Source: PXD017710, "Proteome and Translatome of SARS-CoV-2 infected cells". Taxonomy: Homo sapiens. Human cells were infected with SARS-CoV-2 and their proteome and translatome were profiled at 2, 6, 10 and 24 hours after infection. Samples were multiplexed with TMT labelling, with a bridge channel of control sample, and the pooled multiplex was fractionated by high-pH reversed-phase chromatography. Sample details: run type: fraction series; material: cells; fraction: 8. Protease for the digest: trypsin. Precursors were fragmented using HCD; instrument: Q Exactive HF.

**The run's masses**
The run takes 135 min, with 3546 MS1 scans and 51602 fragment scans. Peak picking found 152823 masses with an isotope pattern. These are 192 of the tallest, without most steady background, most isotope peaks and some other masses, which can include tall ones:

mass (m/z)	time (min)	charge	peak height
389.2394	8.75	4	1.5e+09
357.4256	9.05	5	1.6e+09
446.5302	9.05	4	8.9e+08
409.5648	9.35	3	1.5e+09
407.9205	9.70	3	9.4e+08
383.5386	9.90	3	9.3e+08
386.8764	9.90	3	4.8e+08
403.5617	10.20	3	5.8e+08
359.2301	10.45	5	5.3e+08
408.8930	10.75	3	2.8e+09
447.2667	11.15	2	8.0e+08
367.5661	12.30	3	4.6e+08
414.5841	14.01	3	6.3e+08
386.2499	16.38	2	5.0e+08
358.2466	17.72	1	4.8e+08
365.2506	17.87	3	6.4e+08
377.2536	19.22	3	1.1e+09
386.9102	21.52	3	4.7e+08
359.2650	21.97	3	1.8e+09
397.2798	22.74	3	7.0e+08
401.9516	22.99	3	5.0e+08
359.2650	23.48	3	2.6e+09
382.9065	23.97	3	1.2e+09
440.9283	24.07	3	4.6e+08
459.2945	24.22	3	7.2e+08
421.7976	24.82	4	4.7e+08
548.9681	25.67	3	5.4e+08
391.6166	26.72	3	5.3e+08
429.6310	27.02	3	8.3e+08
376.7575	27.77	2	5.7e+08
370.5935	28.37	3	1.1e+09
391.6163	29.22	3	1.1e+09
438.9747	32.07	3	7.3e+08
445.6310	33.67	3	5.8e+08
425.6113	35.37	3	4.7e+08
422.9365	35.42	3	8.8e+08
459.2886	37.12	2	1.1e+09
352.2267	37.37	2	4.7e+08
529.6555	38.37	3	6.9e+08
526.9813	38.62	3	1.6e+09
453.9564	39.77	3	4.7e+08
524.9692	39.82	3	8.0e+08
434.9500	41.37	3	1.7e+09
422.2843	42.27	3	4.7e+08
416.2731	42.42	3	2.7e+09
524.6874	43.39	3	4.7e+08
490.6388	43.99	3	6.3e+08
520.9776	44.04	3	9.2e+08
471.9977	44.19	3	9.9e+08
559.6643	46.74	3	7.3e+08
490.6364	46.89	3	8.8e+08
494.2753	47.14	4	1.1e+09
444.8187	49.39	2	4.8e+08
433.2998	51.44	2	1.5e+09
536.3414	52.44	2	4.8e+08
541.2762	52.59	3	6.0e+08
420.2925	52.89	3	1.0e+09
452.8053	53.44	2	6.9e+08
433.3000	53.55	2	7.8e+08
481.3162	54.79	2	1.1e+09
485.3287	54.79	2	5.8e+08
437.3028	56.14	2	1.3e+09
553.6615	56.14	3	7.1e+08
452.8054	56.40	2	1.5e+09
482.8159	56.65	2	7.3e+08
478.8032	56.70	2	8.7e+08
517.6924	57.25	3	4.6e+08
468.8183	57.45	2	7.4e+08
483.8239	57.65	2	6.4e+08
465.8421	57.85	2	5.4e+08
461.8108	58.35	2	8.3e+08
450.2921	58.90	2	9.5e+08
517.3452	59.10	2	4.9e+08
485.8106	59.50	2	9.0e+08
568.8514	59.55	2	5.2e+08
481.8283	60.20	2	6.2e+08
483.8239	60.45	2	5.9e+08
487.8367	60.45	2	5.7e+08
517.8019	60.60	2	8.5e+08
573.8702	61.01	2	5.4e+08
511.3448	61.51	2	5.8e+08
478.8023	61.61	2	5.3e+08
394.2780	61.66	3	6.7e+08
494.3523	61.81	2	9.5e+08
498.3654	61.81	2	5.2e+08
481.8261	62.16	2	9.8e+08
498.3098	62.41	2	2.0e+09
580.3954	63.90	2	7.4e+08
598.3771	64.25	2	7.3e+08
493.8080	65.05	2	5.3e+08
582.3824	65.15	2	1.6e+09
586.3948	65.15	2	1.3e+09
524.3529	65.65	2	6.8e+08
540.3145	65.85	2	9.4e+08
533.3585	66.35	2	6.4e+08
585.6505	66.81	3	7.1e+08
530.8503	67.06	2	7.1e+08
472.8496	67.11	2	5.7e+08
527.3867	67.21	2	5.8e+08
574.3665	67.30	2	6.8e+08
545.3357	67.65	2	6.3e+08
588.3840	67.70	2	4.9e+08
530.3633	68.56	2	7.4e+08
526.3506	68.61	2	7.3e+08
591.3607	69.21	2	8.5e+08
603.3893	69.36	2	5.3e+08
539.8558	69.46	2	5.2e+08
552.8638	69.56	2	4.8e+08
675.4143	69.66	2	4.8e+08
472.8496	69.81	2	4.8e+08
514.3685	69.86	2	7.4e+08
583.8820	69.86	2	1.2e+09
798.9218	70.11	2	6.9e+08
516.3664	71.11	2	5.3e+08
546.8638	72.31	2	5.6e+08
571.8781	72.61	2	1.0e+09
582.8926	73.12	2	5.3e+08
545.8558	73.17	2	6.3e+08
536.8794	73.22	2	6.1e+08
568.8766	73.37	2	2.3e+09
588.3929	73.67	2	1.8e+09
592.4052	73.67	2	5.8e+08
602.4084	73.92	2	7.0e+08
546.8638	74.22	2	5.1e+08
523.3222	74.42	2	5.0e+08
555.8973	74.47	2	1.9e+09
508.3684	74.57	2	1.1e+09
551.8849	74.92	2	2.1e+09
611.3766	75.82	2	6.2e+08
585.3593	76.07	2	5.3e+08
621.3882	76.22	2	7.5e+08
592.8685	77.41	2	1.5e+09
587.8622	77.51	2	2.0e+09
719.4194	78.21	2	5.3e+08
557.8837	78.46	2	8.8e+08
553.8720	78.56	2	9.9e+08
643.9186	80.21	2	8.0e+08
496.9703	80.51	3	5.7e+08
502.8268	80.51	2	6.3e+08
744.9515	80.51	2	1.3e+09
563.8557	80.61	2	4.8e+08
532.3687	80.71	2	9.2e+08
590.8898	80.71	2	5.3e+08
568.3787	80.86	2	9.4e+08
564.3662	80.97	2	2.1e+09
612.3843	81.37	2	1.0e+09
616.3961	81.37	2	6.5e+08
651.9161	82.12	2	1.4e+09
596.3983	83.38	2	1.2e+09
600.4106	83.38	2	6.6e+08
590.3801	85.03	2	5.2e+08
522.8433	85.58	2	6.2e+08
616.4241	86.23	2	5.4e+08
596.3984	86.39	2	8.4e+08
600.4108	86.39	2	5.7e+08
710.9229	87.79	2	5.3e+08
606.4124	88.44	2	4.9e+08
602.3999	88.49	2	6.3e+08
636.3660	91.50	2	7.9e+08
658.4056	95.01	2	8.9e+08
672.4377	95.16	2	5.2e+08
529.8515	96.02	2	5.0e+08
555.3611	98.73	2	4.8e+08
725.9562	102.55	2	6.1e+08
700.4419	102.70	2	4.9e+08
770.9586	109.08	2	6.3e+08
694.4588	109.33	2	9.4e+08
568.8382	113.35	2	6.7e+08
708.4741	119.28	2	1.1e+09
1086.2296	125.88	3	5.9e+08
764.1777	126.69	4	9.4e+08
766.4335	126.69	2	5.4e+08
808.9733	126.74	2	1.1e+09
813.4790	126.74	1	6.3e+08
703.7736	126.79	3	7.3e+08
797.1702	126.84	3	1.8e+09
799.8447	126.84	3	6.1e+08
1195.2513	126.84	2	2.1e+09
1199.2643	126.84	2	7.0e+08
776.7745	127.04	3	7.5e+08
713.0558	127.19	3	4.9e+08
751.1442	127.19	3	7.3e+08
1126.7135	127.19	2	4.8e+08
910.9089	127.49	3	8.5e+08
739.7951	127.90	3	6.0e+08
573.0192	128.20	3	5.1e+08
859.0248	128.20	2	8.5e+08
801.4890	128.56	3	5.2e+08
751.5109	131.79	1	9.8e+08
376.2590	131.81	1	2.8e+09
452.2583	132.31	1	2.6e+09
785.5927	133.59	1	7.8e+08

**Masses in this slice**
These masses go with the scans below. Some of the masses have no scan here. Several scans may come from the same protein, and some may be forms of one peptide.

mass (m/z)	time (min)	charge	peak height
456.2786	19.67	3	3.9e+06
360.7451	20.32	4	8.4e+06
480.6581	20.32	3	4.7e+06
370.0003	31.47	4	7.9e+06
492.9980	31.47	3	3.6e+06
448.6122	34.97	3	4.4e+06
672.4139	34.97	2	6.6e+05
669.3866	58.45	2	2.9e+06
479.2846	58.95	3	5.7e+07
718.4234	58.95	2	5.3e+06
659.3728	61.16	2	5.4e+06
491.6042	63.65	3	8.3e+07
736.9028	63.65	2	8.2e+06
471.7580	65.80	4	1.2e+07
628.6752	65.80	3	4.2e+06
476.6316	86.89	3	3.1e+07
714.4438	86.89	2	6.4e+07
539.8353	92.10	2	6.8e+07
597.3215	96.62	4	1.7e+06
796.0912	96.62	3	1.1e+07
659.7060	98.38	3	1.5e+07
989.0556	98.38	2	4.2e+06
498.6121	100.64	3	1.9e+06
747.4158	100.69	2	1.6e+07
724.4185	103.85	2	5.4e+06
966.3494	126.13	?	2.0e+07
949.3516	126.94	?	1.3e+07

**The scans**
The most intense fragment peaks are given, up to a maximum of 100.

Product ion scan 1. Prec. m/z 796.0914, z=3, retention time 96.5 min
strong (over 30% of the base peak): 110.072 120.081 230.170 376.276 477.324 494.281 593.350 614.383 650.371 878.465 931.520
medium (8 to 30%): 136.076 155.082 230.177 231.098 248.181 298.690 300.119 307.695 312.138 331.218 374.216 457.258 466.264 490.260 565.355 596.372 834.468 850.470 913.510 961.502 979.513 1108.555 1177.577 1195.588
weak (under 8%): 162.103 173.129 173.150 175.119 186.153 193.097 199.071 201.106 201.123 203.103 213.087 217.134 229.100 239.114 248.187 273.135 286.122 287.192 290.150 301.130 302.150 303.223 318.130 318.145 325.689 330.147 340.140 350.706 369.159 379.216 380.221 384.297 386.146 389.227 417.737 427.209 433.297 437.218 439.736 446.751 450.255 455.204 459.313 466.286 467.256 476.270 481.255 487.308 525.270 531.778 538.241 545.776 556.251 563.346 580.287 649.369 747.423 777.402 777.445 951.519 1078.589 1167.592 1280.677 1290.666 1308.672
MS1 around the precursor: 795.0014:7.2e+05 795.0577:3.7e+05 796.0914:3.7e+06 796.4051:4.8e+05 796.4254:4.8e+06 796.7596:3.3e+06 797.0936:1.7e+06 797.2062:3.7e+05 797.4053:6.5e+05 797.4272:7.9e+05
Matched peaks:
* 376.276 = y1 +K(+229.16)
* 477.324 = y2 +T
* 614.383 = y3 +H
* 307.695 = y3++
* 777.445 = y4 +Y
* 389.227 = y4++
* 834.468 = y5 +G
* 417.737 = y5++
* 931.520 = y6 +P
* 466.264 = y6++
* 1078.589 = y7 +F
* 331.218 = b1 +(+229.16)-T
* 494.281 = b2 +Y
* 593.350 = b3 +V
* 650.371 = b4 +G
* 747.423 = b5 +P
* 878.465 = b6 +M
* 979.513 = b7 +T
* 1108.555 = b8 +E
* 1195.588 = b9 +S
* 1308.672 = b10 +L
* 459.313 = y2-H2O
* 596.372 = y3-H2O
* 298.690 = y3-H2O++
* 380.221 = y4-H2O++
* 913.510 = y6-H2O
* 457.258 = y6-H2O++
* 476.270 = b2-H2O
* 961.502 = b7-H2O
* 1177.577 = b9-H2O
* 1290.666 = b10-H2O
* 303.223 = a1
* 466.286 = a2
* 565.355 = a3
* 850.470 = a6
* 951.519 = a7
* 1167.592 = a9
* 1280.677 = a10
* 155.082 = GP internal
* 173.129 = SL-CO internal
* 201.106 = PM-CO internal
* 201.123 = SL internal
* 203.103 = TE-CO internal
* 213.087 = TE-H2O internal
* 229.100 = PM internal
* 231.098 = TE internal
* 239.114 = HT internal
* 273.135 = YH-CO internal
* 286.122 = GPM internal
* 300.119 = TES-H2O internal
* 301.130 = YH internal
* 302.150 = FPG internal
* 312.138 = PMT-H2O internal
* 318.130 = TES internal
* 318.145 = PGY internal
* 330.147 = PMT internal
* 455.204 = PGYH internal
* 556.251 = PGYHT internal
* 110.072 = imm H
* 120.081 = imm F
* 136.076 = imm Y
* 230.170 = intact tag
ID: (+229.16)-TYVGPMTESLFPGYHTK(+229.16)
Reliability: 99%
Source protein: Multifunctional procollagen lysine hydroxylase and glycosyltransferase LH3 (PLOD3, O60568)

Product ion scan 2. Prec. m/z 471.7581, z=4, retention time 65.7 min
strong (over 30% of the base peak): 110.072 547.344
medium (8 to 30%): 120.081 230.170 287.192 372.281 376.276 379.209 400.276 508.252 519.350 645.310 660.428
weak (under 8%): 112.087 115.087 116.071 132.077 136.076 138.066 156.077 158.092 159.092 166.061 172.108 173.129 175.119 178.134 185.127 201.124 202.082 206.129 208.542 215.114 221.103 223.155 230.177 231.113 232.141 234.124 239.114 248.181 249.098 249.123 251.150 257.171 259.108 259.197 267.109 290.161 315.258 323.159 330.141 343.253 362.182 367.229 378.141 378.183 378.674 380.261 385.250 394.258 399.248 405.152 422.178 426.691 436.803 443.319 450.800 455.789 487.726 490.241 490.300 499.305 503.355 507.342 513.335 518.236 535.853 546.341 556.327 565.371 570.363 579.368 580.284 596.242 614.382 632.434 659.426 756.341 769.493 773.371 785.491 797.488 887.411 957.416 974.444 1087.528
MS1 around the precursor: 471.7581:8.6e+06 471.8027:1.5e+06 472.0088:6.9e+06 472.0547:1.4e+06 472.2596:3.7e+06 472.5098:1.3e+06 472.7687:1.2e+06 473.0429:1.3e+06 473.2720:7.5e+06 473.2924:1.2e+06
Matched peaks:
* 175.119 = y1 +R
* 232.141 = y2 +G
* 379.209 = y3 +F
* 508.252 = y4 +E
* 645.310 = y5 +H
* 323.159 = y5++
* 773.371 = y6 +Q
* 887.411 = y7 +N
* 974.444 = y8 +S
* 487.726 = y8++
* 1087.528 = y9 +L
* 287.192 = b1 +(+229.16)-G
* 400.276 = b2 +I
* 547.344 = b3 +F
* 660.428 = b4 +L
* 797.488 = b5 +H
* 399.248 = b5++
* 455.789 = b6++ +L
* 499.305 = b7++ +S
* 556.327 = b8++ +N
* 158.092 = y1-NH3
* 215.114 = y2-NH3
* 362.182 = y3-NH3
* 490.241 = y4-H2O
* 756.341 = y6-NH3
* 378.183 = y6-H2O++
* 378.674 = y6-NH3++
* 957.416 = y8-NH3
* 490.300 = b7-H2O++
* 259.197 = a1
* 372.281 = a2
* 519.350 = a3
* 632.434 = a4
* 769.493 = a5
* 173.129 = LS-CO internal
* 201.124 = LS internal
* 202.082 = SN internal
* 223.155 = LH-CO internal
* 239.114 = HE-CO internal
* 249.098 = HE-H2O internal
* 251.150 = LH internal
* 267.109 = HE internal
* 330.141 = SNQ internal
* 110.072 = imm H
* 112.087 = imm R-NH3
* 120.081 = imm F
* 230.170 = intact tag
ID: (+229.16)-GIFLHLSNQHEFGR
Reliability: 99%
Source protein: Multifunctional procollagen lysine hydroxylase and glycosyltransferase LH3 (PLOD3, O60568)

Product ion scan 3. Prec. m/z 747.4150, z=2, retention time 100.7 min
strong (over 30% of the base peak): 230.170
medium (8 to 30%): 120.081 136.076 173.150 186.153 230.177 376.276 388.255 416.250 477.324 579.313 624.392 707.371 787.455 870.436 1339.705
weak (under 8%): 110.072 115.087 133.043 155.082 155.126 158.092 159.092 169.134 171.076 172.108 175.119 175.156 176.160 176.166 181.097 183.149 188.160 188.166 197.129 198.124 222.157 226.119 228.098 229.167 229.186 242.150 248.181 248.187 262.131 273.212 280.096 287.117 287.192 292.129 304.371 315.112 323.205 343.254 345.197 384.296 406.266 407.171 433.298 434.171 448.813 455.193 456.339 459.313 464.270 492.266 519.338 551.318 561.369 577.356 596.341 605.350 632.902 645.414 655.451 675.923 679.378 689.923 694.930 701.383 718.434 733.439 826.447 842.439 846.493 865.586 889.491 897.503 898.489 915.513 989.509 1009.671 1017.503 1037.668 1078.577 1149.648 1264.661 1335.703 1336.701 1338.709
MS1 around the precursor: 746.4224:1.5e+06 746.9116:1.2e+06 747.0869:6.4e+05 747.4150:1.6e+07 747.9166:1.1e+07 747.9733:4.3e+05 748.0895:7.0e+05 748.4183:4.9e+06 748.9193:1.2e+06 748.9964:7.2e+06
Matched peaks:
* 376.276 = y1 +K(+229.16)
* 477.324 = y2 +T
* 624.392 = y3 +F
* 787.455 = y4 +Y
* 915.513 = y5 +Q
* 1078.577 = y6 +Y
* 416.250 = b1 +(+229.16)-W
* 579.313 = b2 +Y
* 707.371 = b3 +Q
* 870.436 = b4 +Y
* 1017.503 = b5 +F
* 459.313 = y2-H2O
* 897.503 = y5-H2O
* 898.489 = y5-NH3
* 388.255 = a1
* 551.318 = a2
* 679.378 = a3
* 842.439 = a4
* 989.509 = a5
* 455.193 = YQY internal
* 120.081 = imm F
* 136.076 = imm Y
* 159.092 = imm W
* 230.170 = intact tag
ID: (+229.16)-WYQYFTK(+229.16)
Reliability: 99%
Source protein: Large ribosomal subunit protein mL65 (MRPS30, Q9NP92)

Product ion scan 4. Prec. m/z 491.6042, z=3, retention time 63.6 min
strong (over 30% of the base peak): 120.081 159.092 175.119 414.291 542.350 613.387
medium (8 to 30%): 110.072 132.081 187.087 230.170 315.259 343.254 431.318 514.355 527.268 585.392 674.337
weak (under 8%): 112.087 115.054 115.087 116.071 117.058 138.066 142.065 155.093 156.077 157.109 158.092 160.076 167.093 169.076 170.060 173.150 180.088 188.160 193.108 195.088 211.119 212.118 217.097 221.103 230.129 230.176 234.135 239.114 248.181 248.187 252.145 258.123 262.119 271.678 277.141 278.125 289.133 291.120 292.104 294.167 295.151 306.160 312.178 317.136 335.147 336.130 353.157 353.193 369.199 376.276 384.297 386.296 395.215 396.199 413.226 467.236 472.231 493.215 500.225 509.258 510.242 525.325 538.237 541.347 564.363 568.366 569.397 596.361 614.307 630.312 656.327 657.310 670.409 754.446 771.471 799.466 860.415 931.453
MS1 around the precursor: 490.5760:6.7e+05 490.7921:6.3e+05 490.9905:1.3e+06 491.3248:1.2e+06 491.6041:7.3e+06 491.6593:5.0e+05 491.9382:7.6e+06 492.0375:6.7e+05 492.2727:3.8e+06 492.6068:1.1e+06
Matched peaks:
* 175.119 = y1 +R
* 312.178 = y2 +H
* 413.226 = y3 +T
* 527.268 = y4 +N
* 674.337 = y5 +F
* 860.415 = y6 +W
* 931.453 = y7 +A
* 343.254 = b1 +(+229.16)-L
* 414.291 = b2 +A
* 542.350 = b3 +Q
* 613.387 = b4 +A
* 799.466 = b5 +W
* 157.109 = y1-H2O
* 158.092 = y1-NH3
* 294.167 = y2-H2O
* 295.151 = y2-NH3
* 395.215 = y3-H2O
* 396.199 = y3-NH3
* 509.258 = y4-H2O
* 510.242 = y4-NH3
* 656.327 = y5-H2O
* 657.310 = y5-NH3
* 525.325 = b3-NH3
* 596.361 = b4-NH3
* 315.259 = a1
* 386.296 = a2
* 514.355 = a3
* 585.392 = a4
* 771.471 = a5
* 211.119 = TH-CO internal
* 221.103 = TH-H2O internal
* 230.129 = AW-CO internal
* 239.114 = TH internal
* 258.123 = AW internal
* 262.119 = FN internal
* 335.147 = NTH-H2O internal
* 353.157 = NTH internal
* 500.225 = FNTH internal
* 110.072 = imm H
* 112.087 = imm R-NH3
* 120.081 = imm F
* 159.092 = imm W
* 230.170 = intact tag
ID: (+229.16)-LAQAWFNTHR
Reliability: 99%
Source protein: PAT complex subunit CCDC47 (CCDC47, Q96A33)

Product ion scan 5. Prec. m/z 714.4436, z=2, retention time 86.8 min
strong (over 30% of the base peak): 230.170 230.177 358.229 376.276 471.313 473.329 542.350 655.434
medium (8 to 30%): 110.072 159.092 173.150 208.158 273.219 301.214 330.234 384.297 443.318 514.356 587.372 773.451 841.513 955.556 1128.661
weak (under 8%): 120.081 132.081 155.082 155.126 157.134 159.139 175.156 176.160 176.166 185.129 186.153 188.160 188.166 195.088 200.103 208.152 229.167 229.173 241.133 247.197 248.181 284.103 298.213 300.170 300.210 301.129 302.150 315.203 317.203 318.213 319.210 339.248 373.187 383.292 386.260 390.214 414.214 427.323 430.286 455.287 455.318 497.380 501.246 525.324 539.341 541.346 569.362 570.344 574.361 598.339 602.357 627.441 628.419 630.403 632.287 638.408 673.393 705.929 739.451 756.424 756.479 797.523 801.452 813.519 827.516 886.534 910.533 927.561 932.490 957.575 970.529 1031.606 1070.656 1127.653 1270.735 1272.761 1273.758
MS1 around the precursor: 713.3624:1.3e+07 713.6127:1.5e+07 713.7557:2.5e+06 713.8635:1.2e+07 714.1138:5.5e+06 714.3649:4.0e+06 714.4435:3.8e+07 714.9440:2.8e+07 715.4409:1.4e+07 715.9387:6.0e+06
Matched peaks:
* 376.276 = y1 +K(+229.16)
* 473.329 = y2 +P
* 587.372 = y3 +N
* 773.451 = y4 +W
* 886.534 = y5 +L
* 957.575 = y6 +A
* 1070.656 = y7 +L
* 358.229 = b1 +(+229.16)-Q
* 471.313 = b2 +L
* 542.350 = b3 +A
* 655.434 = b4 +L
* 841.513 = b5 +W
* 955.556 = b6 +N
* 455.318 = y2-H2O
* 569.362 = y3-H2O
* 570.344 = y3-NH3
* 756.424 = y4-NH3
* 525.324 = b3-NH3
* 638.408 = b4-NH3
* 330.234 = a1
* 443.318 = a2
* 514.356 = a3
* 627.441 = a4
* 813.519 = a5
* 927.561 = a6
* 705.929 = precursor-NH3++
* 157.134 = LA-CO internal
* 185.129 = LA internal
* 298.213 = LAL internal
* 300.170 = LW internal
* 301.129 = WN internal
* 414.214 = LWN internal
* 159.092 = imm W
* 230.170 = intact tag
ID: (+229.16)-QLALWNPK(+229.16)
Reliability: 99%
Source protein: Coronin-1C (CORO1C, Q9ULV4)

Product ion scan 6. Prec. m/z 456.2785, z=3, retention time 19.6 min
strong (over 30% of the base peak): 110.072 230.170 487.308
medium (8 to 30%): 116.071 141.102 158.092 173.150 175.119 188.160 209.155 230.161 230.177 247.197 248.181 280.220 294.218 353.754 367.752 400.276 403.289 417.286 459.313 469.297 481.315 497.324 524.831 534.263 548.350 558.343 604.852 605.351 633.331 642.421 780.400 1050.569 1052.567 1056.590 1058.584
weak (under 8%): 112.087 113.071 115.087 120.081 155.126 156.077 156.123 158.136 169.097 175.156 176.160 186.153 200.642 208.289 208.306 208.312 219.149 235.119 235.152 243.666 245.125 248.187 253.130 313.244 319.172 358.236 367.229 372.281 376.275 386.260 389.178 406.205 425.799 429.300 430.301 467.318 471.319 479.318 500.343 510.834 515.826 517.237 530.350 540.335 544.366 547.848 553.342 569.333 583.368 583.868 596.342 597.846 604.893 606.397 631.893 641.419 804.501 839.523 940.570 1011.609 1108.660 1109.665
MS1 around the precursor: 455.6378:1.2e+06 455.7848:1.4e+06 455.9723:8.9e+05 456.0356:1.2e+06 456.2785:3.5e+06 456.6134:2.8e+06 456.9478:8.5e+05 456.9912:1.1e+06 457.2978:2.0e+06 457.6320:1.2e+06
Matched peaks:
* 175.119 = y1 +R
* 319.172 = y3 +GS
* 406.205 = y4 +S
* 534.263 = y5 +Q
* 633.331 = y6 +V
* 780.400 = y7 +F
* 294.218 = b1++ +(+229.16)-K(+229.16)
* 367.752 = b2++ +F
* 417.286 = b3++ +V
* 481.315 = b4++ +Q
* 524.831 = b5++ +S
* 553.342 = b6++ +G
* 158.092 = y1-NH3
* 245.125 = y2-NH3
* 389.178 = y4-NH3
* 517.237 = y5-NH3
* 515.826 = b5-H2O++
* 112.087 = imm R-NH3
* 120.081 = imm F
* 230.170 = intact tag
ID: (+229.16)-K(+229.16)FVQSGSR
Reliability: 95%
Source protein: Multifunctional procollagen lysine hydroxylase and glycosyltransferase LH3 (PLOD3, O60568)

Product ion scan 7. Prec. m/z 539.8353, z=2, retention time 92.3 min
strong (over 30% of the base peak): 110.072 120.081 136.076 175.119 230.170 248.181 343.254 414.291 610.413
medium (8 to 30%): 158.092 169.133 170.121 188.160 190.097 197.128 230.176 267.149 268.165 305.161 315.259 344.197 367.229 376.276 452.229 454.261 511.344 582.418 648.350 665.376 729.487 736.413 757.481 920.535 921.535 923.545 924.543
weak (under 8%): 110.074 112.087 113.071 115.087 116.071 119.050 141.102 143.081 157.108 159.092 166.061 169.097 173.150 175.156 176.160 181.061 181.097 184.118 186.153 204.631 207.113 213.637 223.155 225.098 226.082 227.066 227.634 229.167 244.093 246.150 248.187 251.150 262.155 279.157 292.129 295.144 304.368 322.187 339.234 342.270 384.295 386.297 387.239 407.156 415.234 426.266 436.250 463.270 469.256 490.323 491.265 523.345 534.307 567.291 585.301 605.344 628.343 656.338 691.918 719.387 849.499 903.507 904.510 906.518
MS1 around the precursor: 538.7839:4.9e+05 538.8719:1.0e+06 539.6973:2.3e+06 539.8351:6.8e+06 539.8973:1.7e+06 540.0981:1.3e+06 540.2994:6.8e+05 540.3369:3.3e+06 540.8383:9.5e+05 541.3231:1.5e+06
Matched peaks:
* 175.119 = y1 +R
* 322.187 = y2 +F
* 469.256 = y3 +F
* 665.376 = y5 +PV
* 736.413 = y6 +A
* 343.254 = b1 +(+229.16)-I
* 414.291 = b2 +A
* 511.344 = b3 +P
* 610.413 = b4 +V
* 757.481 = b5 +F
* 157.108 = y1-H2O
* 158.092 = y1-NH3
* 305.161 = y2-NH3
* 452.229 = y3-NH3
* 648.350 = y5-NH3
* 719.387 = y6-NH3
* 315.259 = a1
* 386.297 = a2
* 582.418 = a4
* 729.487 = a5
* 268.165 = APV internal
* 344.197 = PVF internal
* 415.234 = APVF internal
* 491.265 = PVFF internal
* 112.087 = imm R-NH3
* 120.081 = imm F
* 230.170 = intact tag
ID: (+229.16)-IAPVFFR
Reliability: 99%
Source protein: 3-hydroxyisobutyryl-CoA hydrolase, mitochondrial (HIBCH, Q6NVY1)

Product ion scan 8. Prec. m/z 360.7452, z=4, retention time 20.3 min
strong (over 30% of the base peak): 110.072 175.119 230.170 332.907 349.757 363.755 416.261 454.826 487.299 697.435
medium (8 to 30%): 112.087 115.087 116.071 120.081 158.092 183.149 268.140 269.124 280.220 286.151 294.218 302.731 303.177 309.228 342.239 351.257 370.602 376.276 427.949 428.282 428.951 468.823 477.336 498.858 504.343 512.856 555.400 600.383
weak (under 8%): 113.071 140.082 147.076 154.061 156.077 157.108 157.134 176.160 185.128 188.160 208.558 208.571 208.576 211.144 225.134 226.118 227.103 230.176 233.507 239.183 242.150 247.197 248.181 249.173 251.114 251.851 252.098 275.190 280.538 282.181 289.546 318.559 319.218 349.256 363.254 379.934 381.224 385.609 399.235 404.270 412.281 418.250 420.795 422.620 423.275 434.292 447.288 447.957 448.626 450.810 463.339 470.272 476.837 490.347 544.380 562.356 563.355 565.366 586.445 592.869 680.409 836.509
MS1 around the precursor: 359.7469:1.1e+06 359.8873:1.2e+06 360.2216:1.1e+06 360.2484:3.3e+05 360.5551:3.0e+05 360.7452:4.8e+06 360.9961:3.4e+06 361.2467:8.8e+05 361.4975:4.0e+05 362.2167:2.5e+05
Matched peaks:
* 175.119 = y1 +R
* 303.177 = y2 +Q
* 416.261 = y3 +L
* 487.299 = y4 +A
* 600.383 = y5 +L
* 697.435 = y6 +P
* 294.218 = b1++ +(+229.16)-K(+229.16)
* 420.795 = b3++ +RP
* 477.336 = b4++ +L
* 318.559 = b4+++
* 512.856 = b5++ +A
* 342.239 = b5+++
* 379.934 = b6+++ +L
* 422.620 = b7+++ +Q
* 157.108 = y1-H2O
* 158.092 = y1-NH3
* 286.151 = y2-NH3
* 399.235 = y3-NH3
* 470.272 = y4-NH3
* 680.409 = y6-NH3
* 836.509 = y7-NH3
* 363.755 = b2-NH3++
* 412.281 = b3-NH3++
* 468.823 = b4-NH3++
* 504.343 = b5-NH3++
* 157.134 = LA-CO internal
* 183.149 = PL-CO internal
* 185.128 = LA internal
* 211.144 = PL internal
* 242.150 = LQ internal
* 282.181 = PLA internal
* 112.087 = imm R-NH3
* 230.170 = intact tag
ID: (+229.16)-K(+229.16)RPLALQR
Reliability: 99%
Source protein: U3 small nucleolar RNA-interacting protein 2 (RRP9, O43818)

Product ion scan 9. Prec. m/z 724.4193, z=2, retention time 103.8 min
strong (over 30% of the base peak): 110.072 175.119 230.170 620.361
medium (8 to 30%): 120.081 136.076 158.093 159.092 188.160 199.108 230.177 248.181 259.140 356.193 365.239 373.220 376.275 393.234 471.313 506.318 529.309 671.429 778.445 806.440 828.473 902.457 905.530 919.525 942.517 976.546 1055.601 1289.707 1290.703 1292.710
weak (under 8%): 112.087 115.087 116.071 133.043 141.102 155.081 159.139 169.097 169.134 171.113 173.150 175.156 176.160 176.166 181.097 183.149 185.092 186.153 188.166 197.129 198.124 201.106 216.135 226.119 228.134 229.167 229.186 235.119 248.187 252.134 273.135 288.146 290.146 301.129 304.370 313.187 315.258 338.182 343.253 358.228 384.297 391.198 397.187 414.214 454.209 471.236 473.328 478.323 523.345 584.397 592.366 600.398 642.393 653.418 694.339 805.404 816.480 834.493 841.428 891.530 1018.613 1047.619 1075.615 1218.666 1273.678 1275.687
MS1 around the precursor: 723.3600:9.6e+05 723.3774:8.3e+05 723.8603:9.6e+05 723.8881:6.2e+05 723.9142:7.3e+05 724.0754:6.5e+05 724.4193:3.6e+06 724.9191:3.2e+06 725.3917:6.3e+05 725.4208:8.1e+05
Matched peaks:
* 175.119 = y1 +R
* 373.220 = y3 +PT
* 529.309 = y5 +GV
* 642.393 = y6 +I
* 828.473 = y7 +W
* 942.517 = y8 +N
* 1055.601 = y9 +L
* 393.234 = b1 +(+229.16)-Y
* 506.318 = b2 +L
* 620.361 = b3 +N
* 806.440 = b4 +W
* 919.525 = b5 +I
* 976.546 = b6 +G
* 1075.615 = b7 +V
* 158.093 = y1-NH3
* 259.140 = y2-NH3
* 356.193 = y3-NH3
* 313.187 = y6-NH3++
* 365.239 = a1
* 478.323 = a2
* 592.366 = a3
* 778.445 = a4
* 891.530 = a5
* 1047.619 = a7
* 414.214 = LNW internal
* 471.236 = NWIG internal
* 112.087 = imm R-NH3
* 136.076 = imm Y
* 159.092 = imm W
* 230.170 = intact tag
ID: (+229.16)-YLNWIGVPTR
Reliability: 99%
Source protein: 6-phosphofructo-2-kinase/fructose-2,6-bisphosphatase 4 (PFKFB4, Q16877)

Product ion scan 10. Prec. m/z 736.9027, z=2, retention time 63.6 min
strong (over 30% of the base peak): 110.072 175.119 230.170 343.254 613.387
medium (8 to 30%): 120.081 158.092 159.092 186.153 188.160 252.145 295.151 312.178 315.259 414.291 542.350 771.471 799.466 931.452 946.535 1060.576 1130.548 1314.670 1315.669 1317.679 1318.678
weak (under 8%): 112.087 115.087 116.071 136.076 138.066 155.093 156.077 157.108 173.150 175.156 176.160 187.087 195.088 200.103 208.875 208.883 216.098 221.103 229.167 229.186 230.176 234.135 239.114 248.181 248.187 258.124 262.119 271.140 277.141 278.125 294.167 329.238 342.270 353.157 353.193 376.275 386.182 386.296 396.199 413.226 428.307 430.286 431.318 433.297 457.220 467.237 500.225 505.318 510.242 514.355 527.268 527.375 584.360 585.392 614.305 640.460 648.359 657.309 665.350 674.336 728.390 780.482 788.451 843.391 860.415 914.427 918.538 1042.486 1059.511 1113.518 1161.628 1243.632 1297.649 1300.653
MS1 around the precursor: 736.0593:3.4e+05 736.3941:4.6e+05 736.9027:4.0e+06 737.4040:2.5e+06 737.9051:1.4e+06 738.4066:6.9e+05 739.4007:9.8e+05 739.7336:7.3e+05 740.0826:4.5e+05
The same neutral mass as scan 4, in a different charge state and at about the same time. Shared peaks include that scan's b5, y1, y2, y3, y4, y5, y6 and y7.
Matched peaks:
* 175.119 = y1 +R
* 312.178 = y2 +H
* 413.226 = y3 +T
* 527.268 = y4 +N
* 674.336 = y5 +F
* 860.415 = y6 +W
* 931.452 = y7 +A
* 1059.511 = y8 +Q
* 1130.548 = y9 +A
* 343.254 = b1 +(+229.16)-L
* 414.291 = b2 +A
* 542.350 = b3 +Q
* 613.387 = b4 +A
* 799.466 = b5 +W
* 946.535 = b6 +F
* 1060.576 = b7 +N
* 1161.628 = b8 +T
* 157.108 = y1-H2O
* 158.092 = y1-NH3
* 294.167 = y2-H2O
* 295.151 = y2-NH3
* 396.199 = y3-NH3
* 510.242 = y4-NH3
* 657.309 = y5-NH3
* 843.391 = y6-NH3
* 914.427 = y7-NH3
* 457.220 = y7-H2O++
* 1042.486 = y8-NH3
* 1113.518 = y9-NH3
* 315.259 = a1
* 386.296 = a2
* 514.355 = a3
* 585.392 = a4
* 771.471 = a5
* 918.538 = a6
* 728.390 = precursor-NH3++
* 200.103 = AQ internal
* 216.098 = NT internal
* 221.103 = TH-H2O internal
* 239.114 = TH internal
* 258.124 = AW internal
* 262.119 = FN internal
* 271.140 = AQA internal
* 353.157 = NTH internal
* 386.182 = QAW internal
* 500.225 = FNTH internal
* 110.072 = imm H
* 112.087 = imm R-NH3
* 120.081 = imm F
* 159.092 = imm W
* 230.170 = intact tag
ID: (+229.16)-LAQAWFNTHR
Reliability: 99%
Source protein: PAT complex subunit CCDC47 (CCDC47, Q96A33)

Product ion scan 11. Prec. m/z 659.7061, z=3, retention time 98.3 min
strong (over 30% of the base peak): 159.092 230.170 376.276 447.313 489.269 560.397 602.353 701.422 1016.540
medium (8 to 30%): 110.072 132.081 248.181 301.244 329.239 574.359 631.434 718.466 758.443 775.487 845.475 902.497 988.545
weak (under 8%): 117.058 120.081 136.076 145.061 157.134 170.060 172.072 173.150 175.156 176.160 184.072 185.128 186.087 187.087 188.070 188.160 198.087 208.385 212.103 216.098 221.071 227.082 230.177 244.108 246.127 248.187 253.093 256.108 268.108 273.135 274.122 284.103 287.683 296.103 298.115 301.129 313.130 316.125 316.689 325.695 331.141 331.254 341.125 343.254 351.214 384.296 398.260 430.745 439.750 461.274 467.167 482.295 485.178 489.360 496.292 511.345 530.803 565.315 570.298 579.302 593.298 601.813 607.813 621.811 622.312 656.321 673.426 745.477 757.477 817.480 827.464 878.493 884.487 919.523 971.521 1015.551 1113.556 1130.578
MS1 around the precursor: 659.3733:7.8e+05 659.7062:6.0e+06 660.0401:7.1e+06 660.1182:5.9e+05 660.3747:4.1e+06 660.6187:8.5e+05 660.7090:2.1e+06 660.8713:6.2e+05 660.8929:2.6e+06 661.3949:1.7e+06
Matched peaks:
* 376.276 = y1 +K(+229.16)
* 447.313 = y2 +A
* 560.397 = y3 +I
* 631.434 = y4 +A
* 718.466 = y5 +S
* 775.487 = y6 +G
* 329.239 = b1 +(+229.16)-V
* 489.269 = b2 +C(+57.02)
* 602.353 = b3 +I
* 701.422 = b4 +V
* 758.443 = b5 +G
* 845.475 = b6 +S
* 902.497 = b7 +G
* 1016.540 = b8 +N
* 757.477 = y6-H2O
* 827.464 = b6-H2O
* 884.487 = b7-H2O
* 301.244 = a1
* 461.274 = a2
* 574.359 = a3
* 673.426 = a4
* 817.480 = a6
* 988.545 = a8
* 145.061 = GS internal
* 157.134 = AI-CO internal
* 172.072 = GN internal
* 185.128 = AI internal
* 198.087 = GSA-H2O internal
* 216.098 = GSA internal
* 244.108 = WG internal
* 246.127 = C(+57.02)I-CO internal
* 273.135 = NW-CO internal
* 274.122 = C(+57.02)I internal
* 301.129 = NW internal
* 313.130 = WGS-H2O internal
* 316.125 = GSGN internal
* 331.141 = WGS internal
* 159.092 = imm W
* 230.170 = intact tag
ID: (+229.16)-VC(+57.02)IVGSGNWGSAIAK(+229.16)
Reliability: 99%
Source protein: Glycerol-3-phosphate dehydrogenase [NAD(+)], cytoplasmic (GPD1, P21695)

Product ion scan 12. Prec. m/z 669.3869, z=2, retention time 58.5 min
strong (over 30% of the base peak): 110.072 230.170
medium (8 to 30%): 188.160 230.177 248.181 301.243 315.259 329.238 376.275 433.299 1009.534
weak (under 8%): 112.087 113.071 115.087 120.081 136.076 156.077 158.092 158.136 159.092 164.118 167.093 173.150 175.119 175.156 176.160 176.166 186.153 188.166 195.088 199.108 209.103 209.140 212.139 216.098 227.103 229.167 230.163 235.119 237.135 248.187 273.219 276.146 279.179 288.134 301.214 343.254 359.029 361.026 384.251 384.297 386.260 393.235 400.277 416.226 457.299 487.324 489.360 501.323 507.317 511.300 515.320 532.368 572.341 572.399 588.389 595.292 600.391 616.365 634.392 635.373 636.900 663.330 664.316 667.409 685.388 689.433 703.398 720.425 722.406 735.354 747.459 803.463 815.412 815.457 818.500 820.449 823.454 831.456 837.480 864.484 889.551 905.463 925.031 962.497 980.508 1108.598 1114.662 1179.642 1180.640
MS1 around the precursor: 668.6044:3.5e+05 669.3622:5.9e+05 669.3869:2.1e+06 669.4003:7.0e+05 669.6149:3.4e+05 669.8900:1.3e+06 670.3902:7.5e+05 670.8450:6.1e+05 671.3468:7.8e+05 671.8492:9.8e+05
Matched peaks:
* 376.275 = y1 +K(+229.16)
* 507.317 = y2 +M
* 635.373 = y3 +Q
* 722.406 = y4 +S
* 823.454 = y5 +T
* 1009.534 = y6 +W
* 329.238 = b1 +(+229.16)-V
* 515.320 = b2 +W
* 616.365 = b3 +T
* 703.398 = b4 +S
* 831.456 = b5 +Q
* 962.497 = b6 +M
* 685.388 = b4-H2O
* 301.243 = a1
* 487.324 = a2
* 803.463 = a5
* 159.092 = imm W
* 230.170 = intact tag
ID: (+229.16)-VWTSQMK(+229.16)
Reliability: 99%
Source protein: 6-phosphofructo-2-kinase/fructose-2,6-bisphosphatase 4 (PFKFB4, Q16877)

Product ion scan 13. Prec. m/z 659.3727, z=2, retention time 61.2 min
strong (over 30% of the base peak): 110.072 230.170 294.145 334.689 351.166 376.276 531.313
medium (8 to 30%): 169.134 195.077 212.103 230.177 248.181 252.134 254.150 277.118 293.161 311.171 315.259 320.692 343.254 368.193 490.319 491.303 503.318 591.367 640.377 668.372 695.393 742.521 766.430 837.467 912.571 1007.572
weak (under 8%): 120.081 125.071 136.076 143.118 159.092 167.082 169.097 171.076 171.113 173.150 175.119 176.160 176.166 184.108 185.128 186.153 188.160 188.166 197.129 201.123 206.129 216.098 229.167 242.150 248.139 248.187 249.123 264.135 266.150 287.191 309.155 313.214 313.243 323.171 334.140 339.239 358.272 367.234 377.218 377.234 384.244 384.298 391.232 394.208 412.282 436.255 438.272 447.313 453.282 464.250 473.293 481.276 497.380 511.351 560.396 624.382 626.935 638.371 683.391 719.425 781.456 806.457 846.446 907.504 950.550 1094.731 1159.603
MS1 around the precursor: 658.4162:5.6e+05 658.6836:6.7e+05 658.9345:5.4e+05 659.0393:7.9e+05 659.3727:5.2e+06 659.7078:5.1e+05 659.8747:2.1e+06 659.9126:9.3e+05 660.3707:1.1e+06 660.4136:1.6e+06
Matched peaks:
* 376.276 = y1 +K(+229.16)
* 491.303 = y2 +D
* 638.371 = y3 +F
* 695.393 = y4 +G
* 766.430 = y5 +A
* 837.467 = y6 +A
* 950.550 = y7 +I
* 1007.572 = y8 +G
* 212.103 = b2 +NP
* 311.171 = b3 +V
* 368.193 = b4 +G
* 481.276 = b5 +I
* 473.293 = y2-H2O
* 195.077 = b2-NH3
* 293.161 = b3-H2O
* 294.145 = b3-NH3
* 351.166 = b4-NH3
* 464.250 = b5-NH3
* 184.108 = a2
* 453.282 = a5
* 242.150 = GIA internal
* 254.150 = PVG internal
* 367.234 = PVGI internal
* 438.272 = PVGIA internal
* 120.081 = imm F
* 230.170 = intact tag
ID: NPVGIAAGFDK(+229.16)
Reliability: 99%
Source protein: Dihydroorotate dehydrogenase (quinone), mitochondrial (DHODH, Q02127)

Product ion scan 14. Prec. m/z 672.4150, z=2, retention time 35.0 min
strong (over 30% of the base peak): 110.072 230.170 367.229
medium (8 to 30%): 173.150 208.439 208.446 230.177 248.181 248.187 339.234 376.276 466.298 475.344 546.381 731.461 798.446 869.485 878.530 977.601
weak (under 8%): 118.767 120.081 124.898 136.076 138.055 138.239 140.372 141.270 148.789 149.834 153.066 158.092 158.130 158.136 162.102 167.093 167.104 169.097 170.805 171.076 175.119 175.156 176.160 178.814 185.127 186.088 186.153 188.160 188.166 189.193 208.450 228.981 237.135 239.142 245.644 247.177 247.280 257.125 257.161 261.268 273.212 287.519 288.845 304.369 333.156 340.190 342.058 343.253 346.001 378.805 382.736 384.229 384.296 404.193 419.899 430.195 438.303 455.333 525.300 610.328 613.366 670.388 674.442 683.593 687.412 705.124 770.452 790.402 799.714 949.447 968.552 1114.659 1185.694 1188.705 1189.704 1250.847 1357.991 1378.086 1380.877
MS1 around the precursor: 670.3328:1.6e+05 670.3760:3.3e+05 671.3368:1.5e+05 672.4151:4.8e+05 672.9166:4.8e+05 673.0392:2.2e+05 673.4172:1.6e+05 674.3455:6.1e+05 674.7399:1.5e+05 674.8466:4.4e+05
Matched peaks:
* 376.276 = y1 +K(+229.16)
* 475.344 = y2 +V
* 546.381 = y3 +A
* 674.442 = y4 +Q
* 731.461 = y5 +G
* 878.530 = y6 +F
* 977.601 = y7 +V
* 367.229 = b1 +(+229.16)-H
* 466.298 = b2 +V
* 613.366 = b3 +F
* 670.388 = b4 +G
* 798.446 = b5 +Q
* 869.485 = b6 +A
* 968.552 = b7 +V
* 339.234 = a1
* 438.303 = a2
* 770.452 = a5
* 257.125 = GQA internal
* 333.156 = FGQ internal
* 404.193 = FGQA internal
* 110.072 = imm H
* 120.081 = imm F
* 230.170 = intact tag
ID: (+229.16)-HVFGQAVK(+229.16)
Reliability: 99%
Source protein: Coronin-1C (CORO1C, Q9ULV4)

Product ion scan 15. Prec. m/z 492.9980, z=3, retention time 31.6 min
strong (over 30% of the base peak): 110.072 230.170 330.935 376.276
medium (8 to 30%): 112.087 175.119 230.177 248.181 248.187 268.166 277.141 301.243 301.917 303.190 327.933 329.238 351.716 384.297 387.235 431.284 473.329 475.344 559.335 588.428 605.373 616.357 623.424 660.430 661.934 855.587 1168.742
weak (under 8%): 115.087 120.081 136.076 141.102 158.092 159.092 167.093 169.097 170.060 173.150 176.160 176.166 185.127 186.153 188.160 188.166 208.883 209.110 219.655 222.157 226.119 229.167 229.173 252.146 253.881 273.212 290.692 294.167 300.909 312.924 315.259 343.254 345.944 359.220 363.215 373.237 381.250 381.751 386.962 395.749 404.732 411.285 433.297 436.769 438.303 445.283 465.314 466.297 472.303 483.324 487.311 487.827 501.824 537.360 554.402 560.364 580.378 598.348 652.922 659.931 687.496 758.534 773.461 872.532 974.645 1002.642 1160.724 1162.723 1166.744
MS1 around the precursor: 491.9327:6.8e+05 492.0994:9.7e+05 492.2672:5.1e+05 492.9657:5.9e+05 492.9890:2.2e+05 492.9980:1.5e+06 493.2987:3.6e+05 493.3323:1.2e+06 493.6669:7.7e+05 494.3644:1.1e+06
Matched peaks:
* 376.276 = y1 +K(+229.16)
* 475.344 = y2 +V
* 588.428 = y3 +L
* 687.496 = y4 +V
* 758.534 = y5 +A
* 855.587 = y6 +P
* 329.238 = b1 +(+229.16)-V
* 466.297 = b2 +H
* 395.749 = b5++ +RPA
* 445.283 = b6++ +V
* 1002.642 = b7 +L
* 501.824 = b7++
* 605.373 = b3-NH3
* 303.190 = b3-NH3++
* 351.716 = b4-NH3++
* 773.461 = b5-NH3
* 387.235 = b5-NH3++
* 872.532 = b6-NH3
* 436.769 = b6-NH3++
* 301.243 = a1
* 438.303 = a2
* 974.645 = a7
* 268.166 = PAV internal
* 381.250 = PAVL internal
* 110.072 = imm H
* 112.087 = imm R-NH3
* 230.170 = intact tag
ID: (+229.16)-VHRPAVLVK(+229.16)
Reliability: 99%
Source protein: Dihydroorotate dehydrogenase (quinone), mitochondrial (DHODH, Q02127)

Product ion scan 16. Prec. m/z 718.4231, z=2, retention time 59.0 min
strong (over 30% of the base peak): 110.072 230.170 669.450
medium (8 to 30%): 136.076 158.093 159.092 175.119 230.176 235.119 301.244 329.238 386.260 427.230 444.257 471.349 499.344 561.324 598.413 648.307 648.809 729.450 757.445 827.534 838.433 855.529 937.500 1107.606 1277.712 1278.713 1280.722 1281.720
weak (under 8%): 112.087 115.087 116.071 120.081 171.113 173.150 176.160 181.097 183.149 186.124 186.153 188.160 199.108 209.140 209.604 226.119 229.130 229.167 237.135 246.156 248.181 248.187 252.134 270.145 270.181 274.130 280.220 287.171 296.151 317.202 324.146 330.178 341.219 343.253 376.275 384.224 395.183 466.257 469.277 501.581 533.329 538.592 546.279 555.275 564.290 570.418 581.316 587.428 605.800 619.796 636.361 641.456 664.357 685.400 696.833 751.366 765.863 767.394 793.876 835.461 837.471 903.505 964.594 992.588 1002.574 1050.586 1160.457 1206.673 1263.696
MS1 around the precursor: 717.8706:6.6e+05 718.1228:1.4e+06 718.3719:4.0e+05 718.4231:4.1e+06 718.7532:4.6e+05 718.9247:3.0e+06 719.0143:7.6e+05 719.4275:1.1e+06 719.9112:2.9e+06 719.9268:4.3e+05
Matched peaks:
* 175.119 = y1 +R
* 246.156 = y2 +A
* 444.257 = y4 +PT
* 581.316 = y5 +H
* 767.394 = y6 +W
* 838.433 = y7 +A
* 937.500 = y8 +V
* 1050.586 = y9 +I
* 1107.606 = y10 +G
* 329.238 = b1 +(+229.16)-V
* 386.260 = b2 +G
* 499.344 = b3 +I
* 598.413 = b4 +V
* 669.450 = b5 +A
* 855.529 = b6 +W
* 992.588 = b7 +H
* 158.093 = y1-NH3
* 229.130 = y2-NH3
* 330.178 = y3-NH3
* 427.230 = y4-NH3
* 564.290 = y5-NH3
* 301.244 = a1
* 471.349 = a3
* 570.418 = a4
* 641.456 = a5
* 827.534 = a6
* 964.594 = a7
* 171.113 = GI internal
* 181.097 = PT-H2O internal
* 199.108 = PT internal
* 235.119 = HP internal
* 252.134 = PTA-H2O internal
* 270.145 = PTA internal
* 270.181 = GIV internal
* 296.151 = WH-CO internal
* 324.146 = WH internal
* 341.219 = GIVA internal
* 395.183 = AWH internal
* 110.072 = imm H
* 112.087 = imm R-NH3
* 159.092 = imm W
* 230.170 = intact tag
ID: (+229.16)-VGIVAWHPTAR
Reliability: 99%
Source protein: Coronin-1C (CORO1C, Q9ULV4)

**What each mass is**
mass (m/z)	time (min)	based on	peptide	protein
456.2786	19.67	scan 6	(+229.16)-K(+229.16)FVQSGSR	PLOD3
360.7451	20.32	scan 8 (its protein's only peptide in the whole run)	(+229.16)-K(+229.16)RPLALQR	RRP9 (rests on one peptide)
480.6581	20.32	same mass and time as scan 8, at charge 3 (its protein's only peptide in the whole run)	(+229.16)-K(+229.16)RPLALQR	RRP9 (rests on one peptide)
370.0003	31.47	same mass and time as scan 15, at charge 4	(+229.16)-VHRPAVLVK(+229.16)	DHODH
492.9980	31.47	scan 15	(+229.16)-VHRPAVLVK(+229.16)	DHODH
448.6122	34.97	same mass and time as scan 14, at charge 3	(+229.16)-HVFGQAVK(+229.16)	CORO1C
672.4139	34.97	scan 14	(+229.16)-HVFGQAVK(+229.16)	CORO1C
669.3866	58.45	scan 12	(+229.16)-VWTSQMK(+229.16)	PFKFB4
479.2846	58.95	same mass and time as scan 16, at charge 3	(+229.16)-VGIVAWHPTAR	CORO1C
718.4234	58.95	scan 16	(+229.16)-VGIVAWHPTAR	CORO1C
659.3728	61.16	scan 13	NPVGIAAGFDK(+229.16)	DHODH
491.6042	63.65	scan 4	(+229.16)-LAQAWFNTHR	CCDC47
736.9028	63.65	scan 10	(+229.16)-LAQAWFNTHR	CCDC47
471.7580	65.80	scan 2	(+229.16)-GIFLHLSNQHEFGR	PLOD3
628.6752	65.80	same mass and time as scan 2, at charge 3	(+229.16)-GIFLHLSNQHEFGR	PLOD3
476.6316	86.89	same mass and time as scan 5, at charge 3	(+229.16)-QLALWNPK(+229.16)	CORO1C
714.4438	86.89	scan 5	(+229.16)-QLALWNPK(+229.16)	CORO1C
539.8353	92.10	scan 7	(+229.16)-IAPVFFR	HIBCH
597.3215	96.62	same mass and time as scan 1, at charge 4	(+229.16)-TYVGPMTESLFPGYHTK(+229.16)	PLOD3
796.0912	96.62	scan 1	(+229.16)-TYVGPMTESLFPGYHTK(+229.16)	PLOD3
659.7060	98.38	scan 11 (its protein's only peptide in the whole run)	(+229.16)-VC(+57.02)IVGSGNWGSAIAK(+229.16)	GPD1 (rests on one peptide)
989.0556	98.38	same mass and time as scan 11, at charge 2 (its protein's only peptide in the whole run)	(+229.16)-VC(+57.02)IVGSGNWGSAIAK(+229.16)	GPD1 (rests on one peptide)
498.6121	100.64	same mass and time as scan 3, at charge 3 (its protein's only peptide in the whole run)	(+229.16)-WYQYFTK(+229.16)	MRPS30 (rests on one peptide)
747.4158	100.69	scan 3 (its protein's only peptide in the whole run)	(+229.16)-WYQYFTK(+229.16)	MRPS30 (rests on one peptide)
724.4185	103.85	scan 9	(+229.16)-YLNWIGVPTR	PFKFB4
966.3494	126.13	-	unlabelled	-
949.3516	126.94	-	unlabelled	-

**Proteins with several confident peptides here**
- Scans 1, 2 and 6: 3 peptides of Multifunctional procollagen lysine hydroxylase and glycosyltransferase LH3 (PLOD3, O60568). These scans cover residues 128-135, 501-514 and 629-645 of its 738 residues.
- Scans 5, 14 and 16: 3 peptides of Coronin-1C (CORO1C, Q9ULV4). These scans cover residues 12-19, 133-143 and 244-251 of its 474 residues.
- Scans 9 and 12: 2 peptides of 6-phosphofructo-2-kinase/fructose-2,6-bisphosphatase 4 (PFKFB4, Q16877). These scans cover residues 62-71 and 299-305 of its 469 residues.
- Scans 13 and 15: 2 peptides of Dihydroorotate dehydrogenase (quinone), mitochondrial (DHODH, Q02127). These scans cover residues 89-99 and 246-254 of its 395 residues.